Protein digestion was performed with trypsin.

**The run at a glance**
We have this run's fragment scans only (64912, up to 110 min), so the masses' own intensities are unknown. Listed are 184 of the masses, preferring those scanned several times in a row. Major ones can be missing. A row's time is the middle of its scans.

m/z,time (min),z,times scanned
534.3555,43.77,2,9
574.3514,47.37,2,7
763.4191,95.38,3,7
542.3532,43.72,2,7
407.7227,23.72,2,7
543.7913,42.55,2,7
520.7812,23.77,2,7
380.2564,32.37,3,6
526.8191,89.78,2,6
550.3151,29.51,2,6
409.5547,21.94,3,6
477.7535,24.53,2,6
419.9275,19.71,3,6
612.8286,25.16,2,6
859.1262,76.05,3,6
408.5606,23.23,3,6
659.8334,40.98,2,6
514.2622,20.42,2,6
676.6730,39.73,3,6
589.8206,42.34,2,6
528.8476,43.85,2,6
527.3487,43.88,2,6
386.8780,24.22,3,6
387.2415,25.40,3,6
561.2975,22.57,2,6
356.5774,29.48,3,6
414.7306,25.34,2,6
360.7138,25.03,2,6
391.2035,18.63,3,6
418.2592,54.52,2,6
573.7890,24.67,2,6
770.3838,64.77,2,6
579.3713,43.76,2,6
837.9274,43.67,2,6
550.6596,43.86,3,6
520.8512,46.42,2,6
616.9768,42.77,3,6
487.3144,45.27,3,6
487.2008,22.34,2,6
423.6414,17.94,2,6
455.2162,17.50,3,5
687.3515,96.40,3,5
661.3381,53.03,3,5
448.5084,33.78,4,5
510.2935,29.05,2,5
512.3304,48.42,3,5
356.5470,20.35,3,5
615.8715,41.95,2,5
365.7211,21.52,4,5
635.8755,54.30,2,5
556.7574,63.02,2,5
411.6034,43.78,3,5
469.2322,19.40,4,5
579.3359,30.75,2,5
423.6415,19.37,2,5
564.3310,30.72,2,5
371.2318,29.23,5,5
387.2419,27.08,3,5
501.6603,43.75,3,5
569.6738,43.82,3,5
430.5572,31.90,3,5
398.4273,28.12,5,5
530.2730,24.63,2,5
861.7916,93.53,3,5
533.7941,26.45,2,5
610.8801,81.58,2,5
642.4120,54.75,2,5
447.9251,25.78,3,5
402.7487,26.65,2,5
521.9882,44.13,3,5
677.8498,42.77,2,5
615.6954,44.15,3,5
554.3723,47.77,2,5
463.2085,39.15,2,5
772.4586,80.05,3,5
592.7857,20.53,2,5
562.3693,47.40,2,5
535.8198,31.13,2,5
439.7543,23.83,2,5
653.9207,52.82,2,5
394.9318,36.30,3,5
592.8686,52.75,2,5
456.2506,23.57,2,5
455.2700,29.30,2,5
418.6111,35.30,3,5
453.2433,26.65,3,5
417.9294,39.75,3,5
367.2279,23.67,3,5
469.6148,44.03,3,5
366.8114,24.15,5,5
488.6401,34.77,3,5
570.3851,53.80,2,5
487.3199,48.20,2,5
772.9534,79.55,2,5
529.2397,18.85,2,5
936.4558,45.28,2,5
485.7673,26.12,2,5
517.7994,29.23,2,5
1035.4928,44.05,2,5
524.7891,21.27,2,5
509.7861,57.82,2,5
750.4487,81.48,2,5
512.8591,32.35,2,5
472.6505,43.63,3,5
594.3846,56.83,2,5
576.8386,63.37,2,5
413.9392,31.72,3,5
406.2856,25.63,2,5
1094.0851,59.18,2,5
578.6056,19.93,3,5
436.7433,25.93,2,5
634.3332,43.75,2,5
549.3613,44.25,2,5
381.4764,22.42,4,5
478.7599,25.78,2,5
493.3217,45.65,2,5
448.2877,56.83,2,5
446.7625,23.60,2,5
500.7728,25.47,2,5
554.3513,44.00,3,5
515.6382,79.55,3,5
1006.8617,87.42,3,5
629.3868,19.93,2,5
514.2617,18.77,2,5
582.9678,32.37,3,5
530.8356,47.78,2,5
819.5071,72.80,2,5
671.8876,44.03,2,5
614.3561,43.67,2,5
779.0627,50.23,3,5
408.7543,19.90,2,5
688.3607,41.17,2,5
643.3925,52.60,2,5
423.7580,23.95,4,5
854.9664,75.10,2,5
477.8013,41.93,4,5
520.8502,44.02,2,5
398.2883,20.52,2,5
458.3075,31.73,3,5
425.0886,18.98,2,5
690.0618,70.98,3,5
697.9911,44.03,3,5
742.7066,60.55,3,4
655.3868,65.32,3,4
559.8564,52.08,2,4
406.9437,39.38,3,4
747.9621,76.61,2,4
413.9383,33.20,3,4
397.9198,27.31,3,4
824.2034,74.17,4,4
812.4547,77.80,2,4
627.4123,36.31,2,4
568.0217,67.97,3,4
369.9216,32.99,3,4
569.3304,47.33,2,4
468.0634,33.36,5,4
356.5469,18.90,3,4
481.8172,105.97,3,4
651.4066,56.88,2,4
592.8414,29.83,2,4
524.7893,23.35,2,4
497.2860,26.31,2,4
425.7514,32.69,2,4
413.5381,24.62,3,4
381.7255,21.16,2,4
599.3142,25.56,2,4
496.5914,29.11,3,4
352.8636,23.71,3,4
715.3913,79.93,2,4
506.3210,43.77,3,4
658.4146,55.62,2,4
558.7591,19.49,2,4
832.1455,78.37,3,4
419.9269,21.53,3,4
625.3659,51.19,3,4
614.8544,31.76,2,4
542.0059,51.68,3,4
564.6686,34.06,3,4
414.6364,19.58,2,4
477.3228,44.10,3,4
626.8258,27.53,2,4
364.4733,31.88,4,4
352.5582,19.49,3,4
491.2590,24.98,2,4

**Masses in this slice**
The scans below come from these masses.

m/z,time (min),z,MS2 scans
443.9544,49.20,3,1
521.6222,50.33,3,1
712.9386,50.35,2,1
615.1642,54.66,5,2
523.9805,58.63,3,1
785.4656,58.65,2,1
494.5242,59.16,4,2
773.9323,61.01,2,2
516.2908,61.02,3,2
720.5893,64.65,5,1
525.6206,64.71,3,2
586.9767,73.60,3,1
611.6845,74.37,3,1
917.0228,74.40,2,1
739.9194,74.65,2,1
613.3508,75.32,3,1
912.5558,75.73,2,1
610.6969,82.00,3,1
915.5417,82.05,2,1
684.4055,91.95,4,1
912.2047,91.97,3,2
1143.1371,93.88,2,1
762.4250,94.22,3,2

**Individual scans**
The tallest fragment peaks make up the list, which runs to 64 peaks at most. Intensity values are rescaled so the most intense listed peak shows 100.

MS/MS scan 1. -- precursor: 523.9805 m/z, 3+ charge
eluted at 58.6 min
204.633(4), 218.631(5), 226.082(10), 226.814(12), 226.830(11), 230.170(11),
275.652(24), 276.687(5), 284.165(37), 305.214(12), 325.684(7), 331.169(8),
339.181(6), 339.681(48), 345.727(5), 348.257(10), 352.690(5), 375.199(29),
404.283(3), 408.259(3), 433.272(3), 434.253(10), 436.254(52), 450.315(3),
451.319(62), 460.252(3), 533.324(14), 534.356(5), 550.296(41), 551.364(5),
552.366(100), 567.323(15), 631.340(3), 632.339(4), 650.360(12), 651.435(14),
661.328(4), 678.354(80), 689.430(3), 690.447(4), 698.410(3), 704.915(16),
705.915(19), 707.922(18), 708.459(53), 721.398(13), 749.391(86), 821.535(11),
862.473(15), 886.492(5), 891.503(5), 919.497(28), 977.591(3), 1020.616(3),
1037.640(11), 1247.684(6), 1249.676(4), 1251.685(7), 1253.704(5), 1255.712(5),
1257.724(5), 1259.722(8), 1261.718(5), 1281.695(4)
Putative peptide: [TMTpro]-MNQALGVTK[TMTpro] (99%)
Annotated peaks: y2²⁺ (276.69), whole tag (305.21), y4-H2O²⁺ (345.73), a1 (408.26), b1 (436.25), y1 (451.32), y2-H2O (534.36), b2 (550.30), y2 (552.37), a3 (650.36), y3 (651.44), b3-NH3 (661.33), b3 (678.35), y4-H2O (690.45), y4 (708.46), a4 (721.40), b4 (749.39), y5 (821.54), b5 (862.47), a6 (891.50), b6 (919.50)

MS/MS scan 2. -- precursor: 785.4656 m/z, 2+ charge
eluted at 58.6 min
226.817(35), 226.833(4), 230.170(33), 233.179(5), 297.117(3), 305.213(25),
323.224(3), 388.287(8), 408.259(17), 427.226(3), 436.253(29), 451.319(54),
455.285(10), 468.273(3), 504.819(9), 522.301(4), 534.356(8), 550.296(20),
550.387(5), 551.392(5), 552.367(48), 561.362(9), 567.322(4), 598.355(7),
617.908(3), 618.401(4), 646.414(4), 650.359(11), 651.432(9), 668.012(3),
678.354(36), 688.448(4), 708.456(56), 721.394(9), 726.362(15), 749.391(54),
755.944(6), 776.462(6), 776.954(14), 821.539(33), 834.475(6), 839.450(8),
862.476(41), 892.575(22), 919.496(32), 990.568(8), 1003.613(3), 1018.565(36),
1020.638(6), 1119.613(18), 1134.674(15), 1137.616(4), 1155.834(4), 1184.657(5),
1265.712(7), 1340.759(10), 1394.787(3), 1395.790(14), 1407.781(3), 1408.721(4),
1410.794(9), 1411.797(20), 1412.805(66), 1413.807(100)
The same neutral mass as scan 1, at another charge and at about the same time. Recurring here: scan 1's b4, b5, b6, y1, y2, y3, y4 and y5.
Putative peptide: [TMTpro]-MNQALGVTK[TMTpro] (99%)
Annotated peaks: whole tag (305.21), a1 (408.26), NQAL internal (427.23), b1 (436.25), y1 (451.32), a2 (522.30), y2-H2O (534.36), b2 (550.30), y2 (552.37), a3 (650.36), y3 (651.43), b3 (678.35), y4 (708.46), a4 (721.39), b4 (749.39), p-H2O²⁺ (776.46), p-NH3²⁺ (776.95), y5 (821.54), a5 (834.48), b5 (862.48), y6 (892.58), b6 (919.50), a7 (990.57), y7-NH3 (1003.61), b7 (1018.57), y7 (1020.64), b8 (1119.61), y8 (1134.67)

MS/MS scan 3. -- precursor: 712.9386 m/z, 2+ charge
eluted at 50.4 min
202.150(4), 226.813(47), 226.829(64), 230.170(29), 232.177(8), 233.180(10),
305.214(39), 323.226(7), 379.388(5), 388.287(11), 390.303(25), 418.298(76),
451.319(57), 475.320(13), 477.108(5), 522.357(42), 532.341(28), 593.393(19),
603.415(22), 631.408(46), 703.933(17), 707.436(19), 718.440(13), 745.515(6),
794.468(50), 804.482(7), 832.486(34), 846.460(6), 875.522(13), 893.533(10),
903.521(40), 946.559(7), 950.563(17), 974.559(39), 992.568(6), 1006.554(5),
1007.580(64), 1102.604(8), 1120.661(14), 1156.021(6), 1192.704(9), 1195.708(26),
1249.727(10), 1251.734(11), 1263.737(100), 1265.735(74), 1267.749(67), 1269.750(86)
Putative peptide: [TMTpro]-LGGVSNAAK[TMTpro] (99%)
Annotated peaks: whole tag (305.21), a1 (390.30), b1 (418.30), y1 (451.32), b2 (475.32), y2 (522.36), b3 (532.34), y3 (593.39), a4 (603.42), b4 (631.41), p-H2O²⁺ (703.93), y4 (707.44), b5 (718.44), y5 (794.47), b6 (832.49), y6-H2O (875.52), y6 (893.53), b7 (903.52), a8 (946.56), y7 (950.56), b8 (974.56), y8 (1007.58)

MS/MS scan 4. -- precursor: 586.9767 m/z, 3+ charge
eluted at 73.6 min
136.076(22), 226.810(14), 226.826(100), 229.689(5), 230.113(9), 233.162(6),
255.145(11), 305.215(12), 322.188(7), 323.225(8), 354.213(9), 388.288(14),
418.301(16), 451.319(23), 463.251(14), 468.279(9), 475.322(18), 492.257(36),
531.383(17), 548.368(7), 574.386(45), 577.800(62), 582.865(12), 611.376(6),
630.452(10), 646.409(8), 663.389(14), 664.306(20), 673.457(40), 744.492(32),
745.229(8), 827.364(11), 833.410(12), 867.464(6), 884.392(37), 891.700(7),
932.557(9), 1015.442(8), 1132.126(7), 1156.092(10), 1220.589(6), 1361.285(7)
Putative peptide: [TMTpro]-LGVVAMGYGDGYPR (99%)
Annotated peaks: imm(Y) (136.08), y2-NH3 (255.15), whole tag (305.22), b1 (418.30), b2 (475.32), y4 (492.26), b3 (574.39), y6 (664.31), b4 (673.46), b5 (744.49), y7 (827.36), y8 (884.39), b7 (932.56), y9 (1015.44)

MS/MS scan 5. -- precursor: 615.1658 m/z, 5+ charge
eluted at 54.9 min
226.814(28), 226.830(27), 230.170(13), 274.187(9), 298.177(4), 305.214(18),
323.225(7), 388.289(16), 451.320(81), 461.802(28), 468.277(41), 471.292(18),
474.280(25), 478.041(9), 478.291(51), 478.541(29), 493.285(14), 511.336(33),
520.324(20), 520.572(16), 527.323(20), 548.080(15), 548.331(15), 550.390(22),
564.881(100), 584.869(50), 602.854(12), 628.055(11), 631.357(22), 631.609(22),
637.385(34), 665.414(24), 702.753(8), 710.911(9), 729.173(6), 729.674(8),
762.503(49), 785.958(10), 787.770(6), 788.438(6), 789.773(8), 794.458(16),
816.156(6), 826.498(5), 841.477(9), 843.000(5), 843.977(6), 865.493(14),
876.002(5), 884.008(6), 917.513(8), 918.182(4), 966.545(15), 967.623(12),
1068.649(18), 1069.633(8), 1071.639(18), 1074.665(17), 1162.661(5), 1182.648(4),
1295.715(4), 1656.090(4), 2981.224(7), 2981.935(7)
Putative peptide: [TMTpro]-K[TMTpro]NAVFHDGK[TMTpro]PVTAEDVK[TMTpro] (99%)
Annotated peaks: PVT internal (298.18), whole tag (305.21), y1 (451.32), b3²⁺ (461.80), b7³⁺ (474.28), b8³⁺ (493.29), b4²⁺ (511.34), y2 (550.39), b5²⁺ (584.87), b9³⁺ (637.39), y3 (665.41), b11³⁺ (702.75), b7²⁺ (710.91), y4 (794.46), y10²⁺ (826.50), b15³⁺ (841.48), y5 (865.49), y11²⁺ (884.01), y6 (966.55), y8 (1162.66)

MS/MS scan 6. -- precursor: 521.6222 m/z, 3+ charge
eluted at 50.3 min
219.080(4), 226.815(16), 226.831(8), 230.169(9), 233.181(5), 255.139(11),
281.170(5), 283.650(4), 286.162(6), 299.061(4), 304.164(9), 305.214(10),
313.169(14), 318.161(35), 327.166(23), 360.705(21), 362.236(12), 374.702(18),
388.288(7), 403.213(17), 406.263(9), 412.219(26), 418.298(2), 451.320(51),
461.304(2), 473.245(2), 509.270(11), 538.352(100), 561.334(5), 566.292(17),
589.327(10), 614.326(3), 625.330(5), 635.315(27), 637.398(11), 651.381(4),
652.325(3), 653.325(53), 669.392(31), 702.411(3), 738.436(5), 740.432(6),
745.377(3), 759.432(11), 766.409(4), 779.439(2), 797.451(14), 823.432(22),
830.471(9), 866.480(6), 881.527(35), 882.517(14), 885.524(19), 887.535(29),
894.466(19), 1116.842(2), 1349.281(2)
Putative peptide: [TMTpro]-GM[Oxidation]GSLGAMSK[TMTpro] (99%)
Annotated peaks: MS internal (219.08), whole tag (305.21), b1 (362.24), y1 (451.32), b2 (509.27), y2 (538.35), b3 (566.29), b4-CH4SO (589.33), a4 (625.33), b4-H2O (635.32), y3-H2O (651.38), b4 (653.33), y3 (669.39), b5-CH4SO (702.41), y4 (740.43), b6-CH4SO (759.43), b5 (766.41), y5-H2O (779.44), y5 (797.45), b6 (823.43), b7-CH4SO (830.47), b7 (894.47)

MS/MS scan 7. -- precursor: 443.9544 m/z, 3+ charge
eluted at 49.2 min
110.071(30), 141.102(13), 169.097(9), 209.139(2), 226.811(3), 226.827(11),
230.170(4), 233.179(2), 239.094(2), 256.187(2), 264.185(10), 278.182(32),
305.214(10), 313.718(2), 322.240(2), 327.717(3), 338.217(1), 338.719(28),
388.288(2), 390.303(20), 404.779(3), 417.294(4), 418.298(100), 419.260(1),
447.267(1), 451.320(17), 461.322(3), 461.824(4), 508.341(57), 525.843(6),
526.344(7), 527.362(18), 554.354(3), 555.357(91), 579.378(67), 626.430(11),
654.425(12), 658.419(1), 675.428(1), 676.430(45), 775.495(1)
Putative peptide: [TMTpro]-IHVPAGK[TMTpro] (99%)
Annotated peaks: imm(H) (110.07), PA-CO internal (141.10), PA internal (169.10), b2²⁺ (278.18), whole tag (305.21), b3²⁺ (327.72), y4²⁺ (338.72), a1 (390.30), b1 (418.30), y1 (451.32), y2 (508.34), a2 (527.36), b2 (555.36), y3 (579.38), a3 (626.43), b3 (654.43), y4-H2O (658.42), y4 (676.43), y5 (775.50)

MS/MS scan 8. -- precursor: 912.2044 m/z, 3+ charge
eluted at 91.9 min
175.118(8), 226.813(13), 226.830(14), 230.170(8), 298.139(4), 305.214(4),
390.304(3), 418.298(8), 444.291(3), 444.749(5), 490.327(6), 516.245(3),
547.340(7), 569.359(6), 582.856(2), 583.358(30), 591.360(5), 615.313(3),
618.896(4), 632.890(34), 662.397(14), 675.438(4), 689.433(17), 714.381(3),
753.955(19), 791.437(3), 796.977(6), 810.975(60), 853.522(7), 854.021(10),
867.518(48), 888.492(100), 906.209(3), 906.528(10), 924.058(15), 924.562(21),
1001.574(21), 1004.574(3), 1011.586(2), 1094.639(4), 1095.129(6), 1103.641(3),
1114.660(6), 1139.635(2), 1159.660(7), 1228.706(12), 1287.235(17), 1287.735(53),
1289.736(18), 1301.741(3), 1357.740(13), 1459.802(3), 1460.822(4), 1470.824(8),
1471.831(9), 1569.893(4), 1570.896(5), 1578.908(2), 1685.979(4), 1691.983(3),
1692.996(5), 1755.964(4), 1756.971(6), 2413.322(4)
Putative peptide: [TMTpro]-LEK[TMTpro]GEVLENLIPEAFAVVR (99%)
Annotated peaks: y1 (175.12), PEA internal (298.14), whole tag (305.21), a1 (390.30), b1 (418.30), y4 (444.29), y8²⁺ (444.75), b3²⁺ (490.33), PEAFA internal (516.25), b2 (547.34), b5²⁺ (583.36), y5 (591.36), PEAFAV internal (615.31), b6²⁺ (632.89), y6 (662.40), b7²⁺ (689.43), b8²⁺ (753.96), y7 (791.44), b9²⁺ (810.98), b10²⁺ (867.52), y8 (888.49), p-H2O³⁺ (906.21), p-NH3³⁺ (906.53), b11²⁺ (924.06), b11²⁺+i (924.56), y9 (1001.57), y17²⁺ (1094.64), y10 (1114.66), y11 (1228.71), y12 (1357.74), y13 (1470.82), y13+i (1471.83), y14 (1569.89), y14+i (1570.90), y16 (1755.96), y16+i (1756.97)

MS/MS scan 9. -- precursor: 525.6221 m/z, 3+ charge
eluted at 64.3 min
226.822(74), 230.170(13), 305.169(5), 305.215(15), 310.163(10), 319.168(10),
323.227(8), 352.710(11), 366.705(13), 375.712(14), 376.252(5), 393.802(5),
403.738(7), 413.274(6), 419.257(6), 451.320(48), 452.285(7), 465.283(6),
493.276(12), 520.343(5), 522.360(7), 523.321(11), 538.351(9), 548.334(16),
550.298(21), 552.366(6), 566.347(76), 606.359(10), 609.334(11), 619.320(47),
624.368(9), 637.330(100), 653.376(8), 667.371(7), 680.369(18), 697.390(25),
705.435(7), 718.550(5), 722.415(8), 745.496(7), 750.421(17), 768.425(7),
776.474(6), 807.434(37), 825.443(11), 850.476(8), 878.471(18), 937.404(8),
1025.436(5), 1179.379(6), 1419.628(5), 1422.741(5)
Putative peptide: [TMTpro]-GMGSLGAMS[Formyl]K[TMTpro] (90%)
Annotated peaks: whole tag (305.22), y4-H2O²⁺ (375.71), y1 (451.32), a2 (465.28), b2 (493.28), y2-H2O (548.33), b3 (550.30), y2 (566.35), a4 (609.33), b4-H2O (619.32), b4 (637.33), y3 (697.39), a5 (722.42), b5 (750.42), y4 (768.43), b6 (807.43), y5 (825.44), a7 (850.48), b7 (878.47)

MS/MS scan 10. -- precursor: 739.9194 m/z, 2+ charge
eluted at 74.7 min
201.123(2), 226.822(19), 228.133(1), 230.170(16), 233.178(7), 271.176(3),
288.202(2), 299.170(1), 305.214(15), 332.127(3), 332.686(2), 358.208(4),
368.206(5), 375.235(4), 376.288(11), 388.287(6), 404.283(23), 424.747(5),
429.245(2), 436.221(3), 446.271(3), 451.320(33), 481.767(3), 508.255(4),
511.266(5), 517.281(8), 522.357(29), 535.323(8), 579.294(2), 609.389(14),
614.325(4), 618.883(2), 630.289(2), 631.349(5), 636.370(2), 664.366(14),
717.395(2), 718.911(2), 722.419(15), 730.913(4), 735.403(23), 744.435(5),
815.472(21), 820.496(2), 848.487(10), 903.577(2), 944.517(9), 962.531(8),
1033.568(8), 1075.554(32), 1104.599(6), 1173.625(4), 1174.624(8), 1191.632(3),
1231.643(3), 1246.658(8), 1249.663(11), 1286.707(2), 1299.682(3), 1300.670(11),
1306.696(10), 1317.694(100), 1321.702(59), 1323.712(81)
Putative peptide: [TMTpro]-VMEALNAASLR (99%)
Annotated peaks: y2-NH3 (271.18), y2 (288.20), ALN internal (299.17), whole tag (305.21), MEA internal (332.13), y3-NH3 (358.21), y3 (375.24), a1 (376.29), b1 (404.28), y4-NH3 (429.25), y4 (446.27), b2 (535.32), y6-NH3 (614.33), y6 (631.35), a3 (636.37), b3 (664.37), b4-H2O (717.40), p-H2O²⁺ (730.91), b4 (735.40), y7 (744.44), y8 (815.47), a5 (820.50), b5 (848.49), y9 (944.52), b6 (962.53), b7 (1033.57), y10 (1075.55), b8 (1104.60), b9-H2O (1173.63), b9 (1191.63), b10-H2O (1286.71)

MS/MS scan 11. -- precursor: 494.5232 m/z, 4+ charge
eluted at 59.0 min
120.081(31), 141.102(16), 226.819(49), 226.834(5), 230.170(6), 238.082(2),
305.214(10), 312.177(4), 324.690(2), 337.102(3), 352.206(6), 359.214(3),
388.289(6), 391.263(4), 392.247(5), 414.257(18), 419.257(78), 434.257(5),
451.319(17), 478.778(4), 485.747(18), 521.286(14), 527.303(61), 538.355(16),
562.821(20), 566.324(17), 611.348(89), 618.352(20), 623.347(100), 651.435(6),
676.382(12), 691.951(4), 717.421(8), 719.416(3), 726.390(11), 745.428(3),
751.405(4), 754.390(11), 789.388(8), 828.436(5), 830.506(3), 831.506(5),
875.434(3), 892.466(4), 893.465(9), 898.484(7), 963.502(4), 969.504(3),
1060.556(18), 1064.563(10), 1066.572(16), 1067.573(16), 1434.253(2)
Putative peptide: [TMTpro]-NFGMPAPEGYRK[TMTpro] (99%)
Annotated peaks: imm(F) (120.08), whole tag (305.21), a1 (391.26), y4²⁺ (414.26), b1 (419.26), y1 (451.32), y5²⁺ (478.78), y6²⁺ (527.30), y7²⁺ (562.82), b2 (566.32), y8²⁺ (611.35), b3 (623.35), a4 (726.39), b4 (754.39)
Likely also present: [TMTpro]-NAQVLISK[TMTpro] [z=3] - y2 (538.36), b3 (618.35), y3 (651.44), b4 (717.42), b5 (830.51)

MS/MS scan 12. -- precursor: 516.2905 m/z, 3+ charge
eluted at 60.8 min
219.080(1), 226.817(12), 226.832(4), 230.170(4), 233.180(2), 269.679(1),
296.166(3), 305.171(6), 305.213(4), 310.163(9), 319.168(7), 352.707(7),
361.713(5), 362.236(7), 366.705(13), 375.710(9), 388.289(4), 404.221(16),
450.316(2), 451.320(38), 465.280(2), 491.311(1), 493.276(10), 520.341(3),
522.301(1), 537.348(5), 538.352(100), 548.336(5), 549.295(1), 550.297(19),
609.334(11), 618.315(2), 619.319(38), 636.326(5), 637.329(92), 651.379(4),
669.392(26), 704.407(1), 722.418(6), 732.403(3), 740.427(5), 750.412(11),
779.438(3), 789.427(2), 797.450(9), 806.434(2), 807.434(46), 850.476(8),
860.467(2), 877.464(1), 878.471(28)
Relative to scan 6, this peptide measures about 16.00 Da lighter. The peaks in common include that scan's b1, y1, y2, y3, y4 and y5. Shifted by that mass: scan 6's b2 to 493.28, b3 to 550.30, b4 to 637.33, b5 to 750.41, b6 to 807.43.
Putative peptide: [TMTpro]-GMGSLGAMSK[TMTpro] (99%)
Annotated peaks: MS internal (219.08), y2²⁺ (269.68), whole tag (305.21), y4-H2O²⁺ (361.71), b1 (362.24), y1 (451.32), a2 (465.28), b2 (493.28), y2-H2O (520.34), a3 (522.30), y2 (538.35), b3 (550.30), a4 (609.33), b4-H2O (619.32), b4 (637.33), y3-H2O (651.38), y3 (669.39), y4-H2O (722.42), b5-H2O (732.40), y4 (740.43), b5 (750.41), y5-H2O (779.44), b6-H2O (789.43), y5 (797.45), b6 (807.43), a7 (850.48), b7-H2O (860.47), b7 (878.47)

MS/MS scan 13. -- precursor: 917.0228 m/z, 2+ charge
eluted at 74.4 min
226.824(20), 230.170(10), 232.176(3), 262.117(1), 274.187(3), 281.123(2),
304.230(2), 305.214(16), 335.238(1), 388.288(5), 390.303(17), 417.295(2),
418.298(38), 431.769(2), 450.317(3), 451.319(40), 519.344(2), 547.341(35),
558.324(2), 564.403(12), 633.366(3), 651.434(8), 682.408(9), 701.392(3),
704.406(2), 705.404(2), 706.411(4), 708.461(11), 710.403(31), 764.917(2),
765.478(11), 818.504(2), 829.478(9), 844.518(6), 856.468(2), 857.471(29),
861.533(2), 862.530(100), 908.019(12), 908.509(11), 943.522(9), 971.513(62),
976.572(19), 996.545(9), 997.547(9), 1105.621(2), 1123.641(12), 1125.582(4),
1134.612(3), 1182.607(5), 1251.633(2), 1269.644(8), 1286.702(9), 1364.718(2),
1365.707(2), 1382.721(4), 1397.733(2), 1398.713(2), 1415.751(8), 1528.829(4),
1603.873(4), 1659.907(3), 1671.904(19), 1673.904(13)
Putative peptide: [TMTpro]-IEYFNPGGSIK[TMTpro] (99%)
Annotated peaks: FN internal (262.12), whole tag (305.21), a1 (390.30), b1 (418.30), y6²⁺ (431.77), y1 (451.32), a2 (519.34), b2 (547.34), y2 (564.40), y3 (651.43), a3 (682.41), y4 (708.46), b3 (710.40), y5 (765.48), a4 (829.48), y6-H2O (844.52), b4 (857.47), y6 (862.53), p-H2O²⁺ (908.02), p-NH3²⁺ (908.51), a5 (943.52), b5 (971.51), y7 (976.57), y8-H2O (1105.62), y8 (1123.64), b7 (1125.58), b8 (1182.61), b9-H2O (1251.63), b9 (1269.64), y9 (1286.70), b10-H2O (1364.72), b10-NH3 (1365.71), b10 (1382.72), y10-H2O (1397.73), y10-NH3 (1398.71), y10 (1415.75)

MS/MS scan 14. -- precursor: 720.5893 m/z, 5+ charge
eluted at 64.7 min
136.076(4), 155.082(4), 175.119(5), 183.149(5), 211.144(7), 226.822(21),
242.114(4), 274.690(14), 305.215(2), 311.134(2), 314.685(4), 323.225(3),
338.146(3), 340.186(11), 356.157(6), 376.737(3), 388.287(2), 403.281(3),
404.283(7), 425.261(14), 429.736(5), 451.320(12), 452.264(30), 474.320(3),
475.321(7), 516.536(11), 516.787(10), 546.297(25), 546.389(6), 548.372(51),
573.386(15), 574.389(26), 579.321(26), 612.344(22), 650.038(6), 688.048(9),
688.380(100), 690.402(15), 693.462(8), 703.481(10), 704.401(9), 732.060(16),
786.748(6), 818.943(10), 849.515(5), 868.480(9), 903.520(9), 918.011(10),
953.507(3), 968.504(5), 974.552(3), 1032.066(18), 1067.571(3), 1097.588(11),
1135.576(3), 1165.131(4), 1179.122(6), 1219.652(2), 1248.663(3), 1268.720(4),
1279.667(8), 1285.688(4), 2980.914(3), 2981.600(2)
Putative peptide: unidentified

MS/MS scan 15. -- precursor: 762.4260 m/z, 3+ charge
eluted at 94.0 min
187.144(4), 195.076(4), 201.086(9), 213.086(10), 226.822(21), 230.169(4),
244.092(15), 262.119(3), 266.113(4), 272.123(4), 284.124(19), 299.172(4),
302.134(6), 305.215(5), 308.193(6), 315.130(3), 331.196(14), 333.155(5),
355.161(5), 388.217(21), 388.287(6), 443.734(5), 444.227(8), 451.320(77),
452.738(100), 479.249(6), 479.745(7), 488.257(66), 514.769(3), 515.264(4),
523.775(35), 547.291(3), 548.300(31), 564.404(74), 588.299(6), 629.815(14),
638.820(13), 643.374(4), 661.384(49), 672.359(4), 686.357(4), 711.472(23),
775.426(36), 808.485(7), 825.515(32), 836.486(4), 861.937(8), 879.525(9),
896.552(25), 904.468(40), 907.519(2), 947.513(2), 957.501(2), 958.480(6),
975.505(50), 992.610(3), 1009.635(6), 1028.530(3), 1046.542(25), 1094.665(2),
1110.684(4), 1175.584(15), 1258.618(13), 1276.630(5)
Putative peptide: [TMTpro]-NELNEAAETLANFLK[TMTpro] (99%)
Annotated peaks: EA internal (201.09), NE internal (244.09), NF internal (262.12), EAA internal (272.12), AET-H2O internal (284.12), LAN internal (299.17), AET internal (302.13), whole tag (305.22), NEA internal (315.13), ANF internal (333.16), y1 (451.32), b2 (548.30), y2 (564.40), b3-H2O (643.37), b3 (661.38), y3 (711.47), b4 (775.43), y4-NH3 (808.49), y4 (825.52), y5-NH3 (879.53), y5 (896.55), b5 (904.47), a6 (947.51), b6-H2O (957.50), b6-NH3 (958.48), b6 (975.51), y6-NH3 (992.61), y6 (1009.64), b7-H2O (1028.53), b7 (1046.54), y7 (1110.68), b8 (1175.58), b9-H2O (1258.62), b9 (1276.63)

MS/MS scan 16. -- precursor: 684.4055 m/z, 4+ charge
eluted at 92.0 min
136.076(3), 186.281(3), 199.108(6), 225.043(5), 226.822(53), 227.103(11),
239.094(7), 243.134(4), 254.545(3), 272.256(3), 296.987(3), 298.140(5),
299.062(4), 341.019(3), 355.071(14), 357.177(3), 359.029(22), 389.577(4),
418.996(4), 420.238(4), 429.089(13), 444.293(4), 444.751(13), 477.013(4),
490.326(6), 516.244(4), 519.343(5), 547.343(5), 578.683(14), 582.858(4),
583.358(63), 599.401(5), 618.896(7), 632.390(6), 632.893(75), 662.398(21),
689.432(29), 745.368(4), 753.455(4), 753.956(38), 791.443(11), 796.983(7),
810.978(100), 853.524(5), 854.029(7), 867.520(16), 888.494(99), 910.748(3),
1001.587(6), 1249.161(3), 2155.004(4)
The same neutral mass as scan 8, in a different charge state and at about the same time. Recurring here: that scan's b9²⁺, b10²⁺, y4, y6, y7, y8, y8²⁺ and y9.
Putative peptide: [TMTpro]-LEK[TMTpro]GEVLENLIPEAFAVVR (99%)
Annotated peaks: PE-CO internal (199.11), PE internal (227.10), LE internal (243.13), PEA internal (298.14), LEN internal (357.18), y4 (444.29), y8²⁺ (444.75), b3²⁺ (490.33), PEAFA internal (516.24), a2 (519.34), b2 (547.34), b5²⁺ (583.36), b6²⁺ (632.89), y6 (662.40), b7²⁺ (689.43), b8²⁺ (753.96), y7 (791.44), b9²⁺ (810.98), b10²⁺ (867.52), y8 (888.49), y9 (1001.59)

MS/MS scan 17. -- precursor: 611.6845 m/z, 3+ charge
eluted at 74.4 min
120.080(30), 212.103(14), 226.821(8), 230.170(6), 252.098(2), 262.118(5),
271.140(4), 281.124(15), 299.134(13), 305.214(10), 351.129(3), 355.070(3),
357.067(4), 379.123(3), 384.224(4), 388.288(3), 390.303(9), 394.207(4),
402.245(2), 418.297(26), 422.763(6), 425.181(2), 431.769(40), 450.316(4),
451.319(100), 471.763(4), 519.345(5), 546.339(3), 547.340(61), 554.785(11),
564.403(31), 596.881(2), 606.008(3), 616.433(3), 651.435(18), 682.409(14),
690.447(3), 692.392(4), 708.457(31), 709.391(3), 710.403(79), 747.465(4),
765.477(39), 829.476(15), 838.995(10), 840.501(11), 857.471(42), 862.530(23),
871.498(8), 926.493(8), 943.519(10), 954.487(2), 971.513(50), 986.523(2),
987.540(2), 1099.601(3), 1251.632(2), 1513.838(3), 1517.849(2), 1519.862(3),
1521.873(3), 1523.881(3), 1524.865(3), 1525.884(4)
The same neutral mass as scan 13, in a different charge state and at about the same time. Shared peaks include that scan's b5, y1, y2, y3, y4, y5, y6 and y6²⁺.
Putative peptide: [TMTpro]-IEYFNPGGSIK[TMTpro] (99%)
Annotated peaks: imm(F) (120.08), NP internal (212.10), FN internal (262.12), PGGS internal (299.13), whole tag (305.21), a1 (390.30), b1 (418.30), y6-H2O²⁺ (422.76), YFN internal (425.18), y6²⁺ (431.77), y1 (451.32), a2 (519.35), b2 (547.34), y2 (564.40), p-NH3³⁺ (606.01), y3 (651.44), a3 (682.41), y4-H2O (690.45), b3-H2O (692.39), y4 (708.46), b3 (710.40), y5-H2O (747.47), y5 (765.48), a4 (829.48), b4 (857.47), y6 (862.53), a5 (943.52), b5-NH3 (954.49), b5 (971.51), b9-H2O (1251.63)

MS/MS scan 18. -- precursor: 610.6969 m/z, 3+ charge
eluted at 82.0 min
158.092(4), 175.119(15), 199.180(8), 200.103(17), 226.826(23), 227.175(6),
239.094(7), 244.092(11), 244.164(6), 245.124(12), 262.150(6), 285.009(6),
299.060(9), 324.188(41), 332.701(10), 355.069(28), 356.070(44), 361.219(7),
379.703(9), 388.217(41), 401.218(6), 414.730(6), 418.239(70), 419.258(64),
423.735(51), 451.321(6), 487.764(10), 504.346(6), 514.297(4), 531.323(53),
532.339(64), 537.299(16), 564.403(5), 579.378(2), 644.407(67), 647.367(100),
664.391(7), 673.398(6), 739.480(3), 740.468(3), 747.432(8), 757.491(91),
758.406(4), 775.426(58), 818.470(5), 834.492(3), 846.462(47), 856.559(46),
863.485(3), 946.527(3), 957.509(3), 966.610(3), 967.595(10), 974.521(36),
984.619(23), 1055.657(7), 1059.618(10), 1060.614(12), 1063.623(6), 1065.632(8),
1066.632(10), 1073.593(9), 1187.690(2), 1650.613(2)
Putative peptide: [TMTpro]-NLDQAQVILLGVSR (99%)
Annotated peaks: y1-NH3 (158.09), y1 (175.12), IL-CO internal (199.18), QA internal (200.10), IL internal (227.18), DQ internal (244.09), y2-NH3 (245.12), y2 (262.15), y3 (361.22), y4-NH3 (401.22), y4 (418.24), b1 (419.26), a2 (504.35), y5-NH3 (514.30), y5 (531.32), b2 (532.34), y6 (644.41), b3 (647.37), y7-H2O (739.48), y7-NH3 (740.47), a4 (747.43), y7 (757.49), b4-NH3 (758.41), b4 (775.43), a5 (818.47), b5 (846.46), y8 (856.56), a6 (946.53), y9-H2O (966.61), y9-NH3 (967.60), b6 (974.52), y9 (984.62), y10 (1055.66), b7 (1073.59)

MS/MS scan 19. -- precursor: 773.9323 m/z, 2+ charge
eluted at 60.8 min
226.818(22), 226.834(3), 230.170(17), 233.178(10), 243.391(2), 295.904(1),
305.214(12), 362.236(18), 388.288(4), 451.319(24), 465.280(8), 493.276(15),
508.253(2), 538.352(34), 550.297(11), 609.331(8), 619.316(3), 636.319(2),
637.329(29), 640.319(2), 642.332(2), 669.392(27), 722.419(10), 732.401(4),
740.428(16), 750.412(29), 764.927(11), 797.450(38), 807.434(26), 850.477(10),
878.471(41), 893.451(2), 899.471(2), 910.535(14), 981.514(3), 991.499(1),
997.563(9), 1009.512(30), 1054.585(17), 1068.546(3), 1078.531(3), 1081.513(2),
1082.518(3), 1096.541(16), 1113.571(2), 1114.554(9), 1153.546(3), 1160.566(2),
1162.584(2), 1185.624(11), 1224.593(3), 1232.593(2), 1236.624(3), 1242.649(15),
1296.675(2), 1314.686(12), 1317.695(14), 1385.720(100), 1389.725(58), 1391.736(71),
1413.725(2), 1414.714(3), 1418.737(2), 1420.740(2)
The same neutral mass as scan 12, at another charge and at about the same time. Shared peaks include that scan's b5, b6, b7, y1, y2, y3, y4 and y5.
Putative peptide: [TMTpro]-GMGSLGAMSK[TMTpro] (99%)
Annotated peaks: whole tag (305.21), b1 (362.24), y1 (451.32), a2 (465.28), b2 (493.28), y2 (538.35), b3 (550.30), a4 (609.33), b4-H2O (619.32), b4 (637.33), y3 (669.39), y4-H2O (722.42), b5-H2O (732.40), y4 (740.43), b5 (750.41), p-H2O²⁺ (764.93), y5 (797.45), b6 (807.43), a7 (850.48), b7 (878.47), y6 (910.54), a8 (981.51), b8-H2O (991.50), y7 (997.56), b8 (1009.51), y8 (1054.59), a9 (1068.55), b9-H2O (1078.53), b9 (1096.54), y9 (1185.62)

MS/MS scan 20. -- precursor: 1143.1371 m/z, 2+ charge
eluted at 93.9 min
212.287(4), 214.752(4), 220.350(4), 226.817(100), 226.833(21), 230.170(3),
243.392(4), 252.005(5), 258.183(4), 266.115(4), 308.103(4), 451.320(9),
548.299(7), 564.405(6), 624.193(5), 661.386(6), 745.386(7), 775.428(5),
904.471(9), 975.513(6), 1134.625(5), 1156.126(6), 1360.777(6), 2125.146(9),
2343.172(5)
The same neutral mass as scan 15, in a different charge state and at about the same time. Shared peaks include that scan's b2, b3, b4, b5, b6, y1 and y2.
Putative peptide: [TMTpro]-NELNEAAETLANFLK[TMTpro] (99%)
Annotated peaks: y1 (451.32), b2 (548.30), y2 (564.41), b3 (661.39), b4 (775.43), b5 (904.47), b6 (975.51), p-NH3²⁺ (1134.63)

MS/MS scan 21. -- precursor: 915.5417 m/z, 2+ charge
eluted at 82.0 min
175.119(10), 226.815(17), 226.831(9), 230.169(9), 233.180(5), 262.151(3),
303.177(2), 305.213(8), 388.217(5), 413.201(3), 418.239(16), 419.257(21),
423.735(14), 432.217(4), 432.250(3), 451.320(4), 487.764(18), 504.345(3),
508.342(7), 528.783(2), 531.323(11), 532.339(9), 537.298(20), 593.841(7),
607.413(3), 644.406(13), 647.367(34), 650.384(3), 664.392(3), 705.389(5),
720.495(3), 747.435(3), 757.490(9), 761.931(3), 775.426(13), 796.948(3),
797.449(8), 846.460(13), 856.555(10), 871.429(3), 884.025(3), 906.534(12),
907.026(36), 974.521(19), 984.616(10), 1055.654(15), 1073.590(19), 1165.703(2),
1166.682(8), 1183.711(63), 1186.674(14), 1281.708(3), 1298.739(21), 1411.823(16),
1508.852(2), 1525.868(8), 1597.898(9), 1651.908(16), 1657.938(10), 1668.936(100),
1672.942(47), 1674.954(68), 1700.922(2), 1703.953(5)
The same neutral mass as scan 18, in a different charge state and at about the same time. Shared peaks include that scan's y2, y4, y5, y6, y7, y8, y9 and y10.
Putative peptide: [TMTpro]-NLDQAQVILLGVSR (99%)
Annotated peaks: y1 (175.12), y2 (262.15), whole tag (305.21), y4 (418.24), b1 (419.26), a2 (504.35), y5 (531.32), b2 (532.34), y6 (644.41), b3 (647.37), a4 (747.44), y7 (757.49), b4 (775.43), b5 (846.46), y8 (856.56), p-H2O²⁺ (906.53), p-NH3²⁺ (907.03), b6 (974.52), y9 (984.62), y10 (1055.65), b7 (1073.59), y11-H2O (1165.70), y11-NH3 (1166.68), y11 (1183.71), b8 (1186.67), y12-NH3 (1281.71), y12 (1298.74), y13 (1411.82)

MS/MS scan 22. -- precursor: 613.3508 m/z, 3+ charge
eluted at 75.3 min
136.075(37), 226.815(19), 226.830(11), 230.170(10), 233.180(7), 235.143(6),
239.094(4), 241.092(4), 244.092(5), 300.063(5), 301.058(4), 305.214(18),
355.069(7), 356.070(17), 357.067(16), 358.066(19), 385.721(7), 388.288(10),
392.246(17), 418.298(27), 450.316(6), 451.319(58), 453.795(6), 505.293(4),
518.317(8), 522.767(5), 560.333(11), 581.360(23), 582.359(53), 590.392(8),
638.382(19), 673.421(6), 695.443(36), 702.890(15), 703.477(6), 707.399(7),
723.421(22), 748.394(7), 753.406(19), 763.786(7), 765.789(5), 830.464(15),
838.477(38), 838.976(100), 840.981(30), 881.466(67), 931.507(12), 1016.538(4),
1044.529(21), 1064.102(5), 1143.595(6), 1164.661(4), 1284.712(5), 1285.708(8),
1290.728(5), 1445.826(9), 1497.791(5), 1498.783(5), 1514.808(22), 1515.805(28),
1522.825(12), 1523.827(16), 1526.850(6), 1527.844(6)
Putative peptide: [TMTpro]-LYGN[Deamidated]QYVIMK[TMTpro] (98%)
Annotated peaks: imm(Y) (136.08), whole tag (305.21), b1 (418.30), y1 (451.32), b2 (581.36), y2 (582.36), b3 (638.38), y3 (695.44), b4 (753.41), b5 (881.47), a6 (1016.54), b6 (1044.53), b7 (1143.60)

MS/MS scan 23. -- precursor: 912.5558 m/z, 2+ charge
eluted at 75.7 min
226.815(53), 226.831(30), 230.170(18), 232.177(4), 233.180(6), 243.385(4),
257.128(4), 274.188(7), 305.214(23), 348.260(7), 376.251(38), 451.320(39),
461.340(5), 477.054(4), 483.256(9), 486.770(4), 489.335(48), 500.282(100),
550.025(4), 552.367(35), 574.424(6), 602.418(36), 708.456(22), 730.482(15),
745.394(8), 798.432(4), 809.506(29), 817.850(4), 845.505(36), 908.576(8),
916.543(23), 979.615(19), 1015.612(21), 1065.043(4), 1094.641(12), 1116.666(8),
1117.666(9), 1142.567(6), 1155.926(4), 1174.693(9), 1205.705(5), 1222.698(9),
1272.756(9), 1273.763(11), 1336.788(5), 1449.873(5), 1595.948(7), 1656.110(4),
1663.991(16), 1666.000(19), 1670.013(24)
Putative peptide: [TMTpro]-ALIQN[Deamidated]AVTGVTK[TMTpro] (99%)
Annotated peaks: whole tag (305.21), a1 (348.26), b1 (376.25), y1 (451.32), a2 (461.34), b2 (489.34), y2 (552.37), a3 (574.42), b3 (602.42), y4 (708.46), b4 (730.48), y5 (809.51), b5 (845.51), y6 (908.58), b6 (916.54), y7 (979.62), b7 (1015.61), y8 (1094.64), b8 (1116.67), b8+i (1117.67), y9 (1222.70), b10 (1272.76), b10+i (1273.76)

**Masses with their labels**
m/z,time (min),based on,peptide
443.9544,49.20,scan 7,[TMTpro]-IHVPAGK[TMTpro]
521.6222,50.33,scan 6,[TMTpro]-GM[Oxidation]GSLGAMSK[TMTpro]
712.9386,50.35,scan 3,[TMTpro]-LGGVSNAAK[TMTpro]
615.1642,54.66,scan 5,[TMTpro]-K[TMTpro]NAVFHDGK[TMTpro]PVTAEDVK[TMTpro]
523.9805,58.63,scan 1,[TMTpro]-MNQALGVTK[TMTpro]
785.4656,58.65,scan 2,[TMTpro]-MNQALGVTK[TMTpro]
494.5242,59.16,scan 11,[TMTpro]-NFGMPAPEGYRK[TMTpro]
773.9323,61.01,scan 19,[TMTpro]-GMGSLGAMSK[TMTpro]
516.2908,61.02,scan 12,[TMTpro]-GMGSLGAMSK[TMTpro]
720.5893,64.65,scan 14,not assigned
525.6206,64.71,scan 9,[TMTpro]-GMGSLGAMS[Formyl]K[TMTpro]
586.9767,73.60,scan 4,[TMTpro]-LGVVAMGYGDGYPR
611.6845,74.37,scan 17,[TMTpro]-IEYFNPGGSIK[TMTpro]
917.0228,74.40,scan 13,[TMTpro]-IEYFNPGGSIK[TMTpro]
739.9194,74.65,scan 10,[TMTpro]-VMEALNAASLR
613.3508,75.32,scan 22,[TMTpro]-LYGN[Deamidated]QYVIMK[TMTpro]
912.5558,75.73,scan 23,[TMTpro]-ALIQN[Deamidated]AVTGVTK[TMTpro]
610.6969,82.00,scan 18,[TMTpro]-NLDQAQVILLGVSR
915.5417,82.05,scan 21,[TMTpro]-NLDQAQVILLGVSR
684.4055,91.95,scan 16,[TMTpro]-LEK[TMTpro]GEVLENLIPEAFAVVR
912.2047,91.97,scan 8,[TMTpro]-LEK[TMTpro]GEVLENLIPEAFAVVR
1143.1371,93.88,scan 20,[TMTpro]-NELNEAAETLANFLK[TMTpro]
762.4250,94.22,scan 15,[TMTpro]-NELNEAAETLANFLK[TMTpro]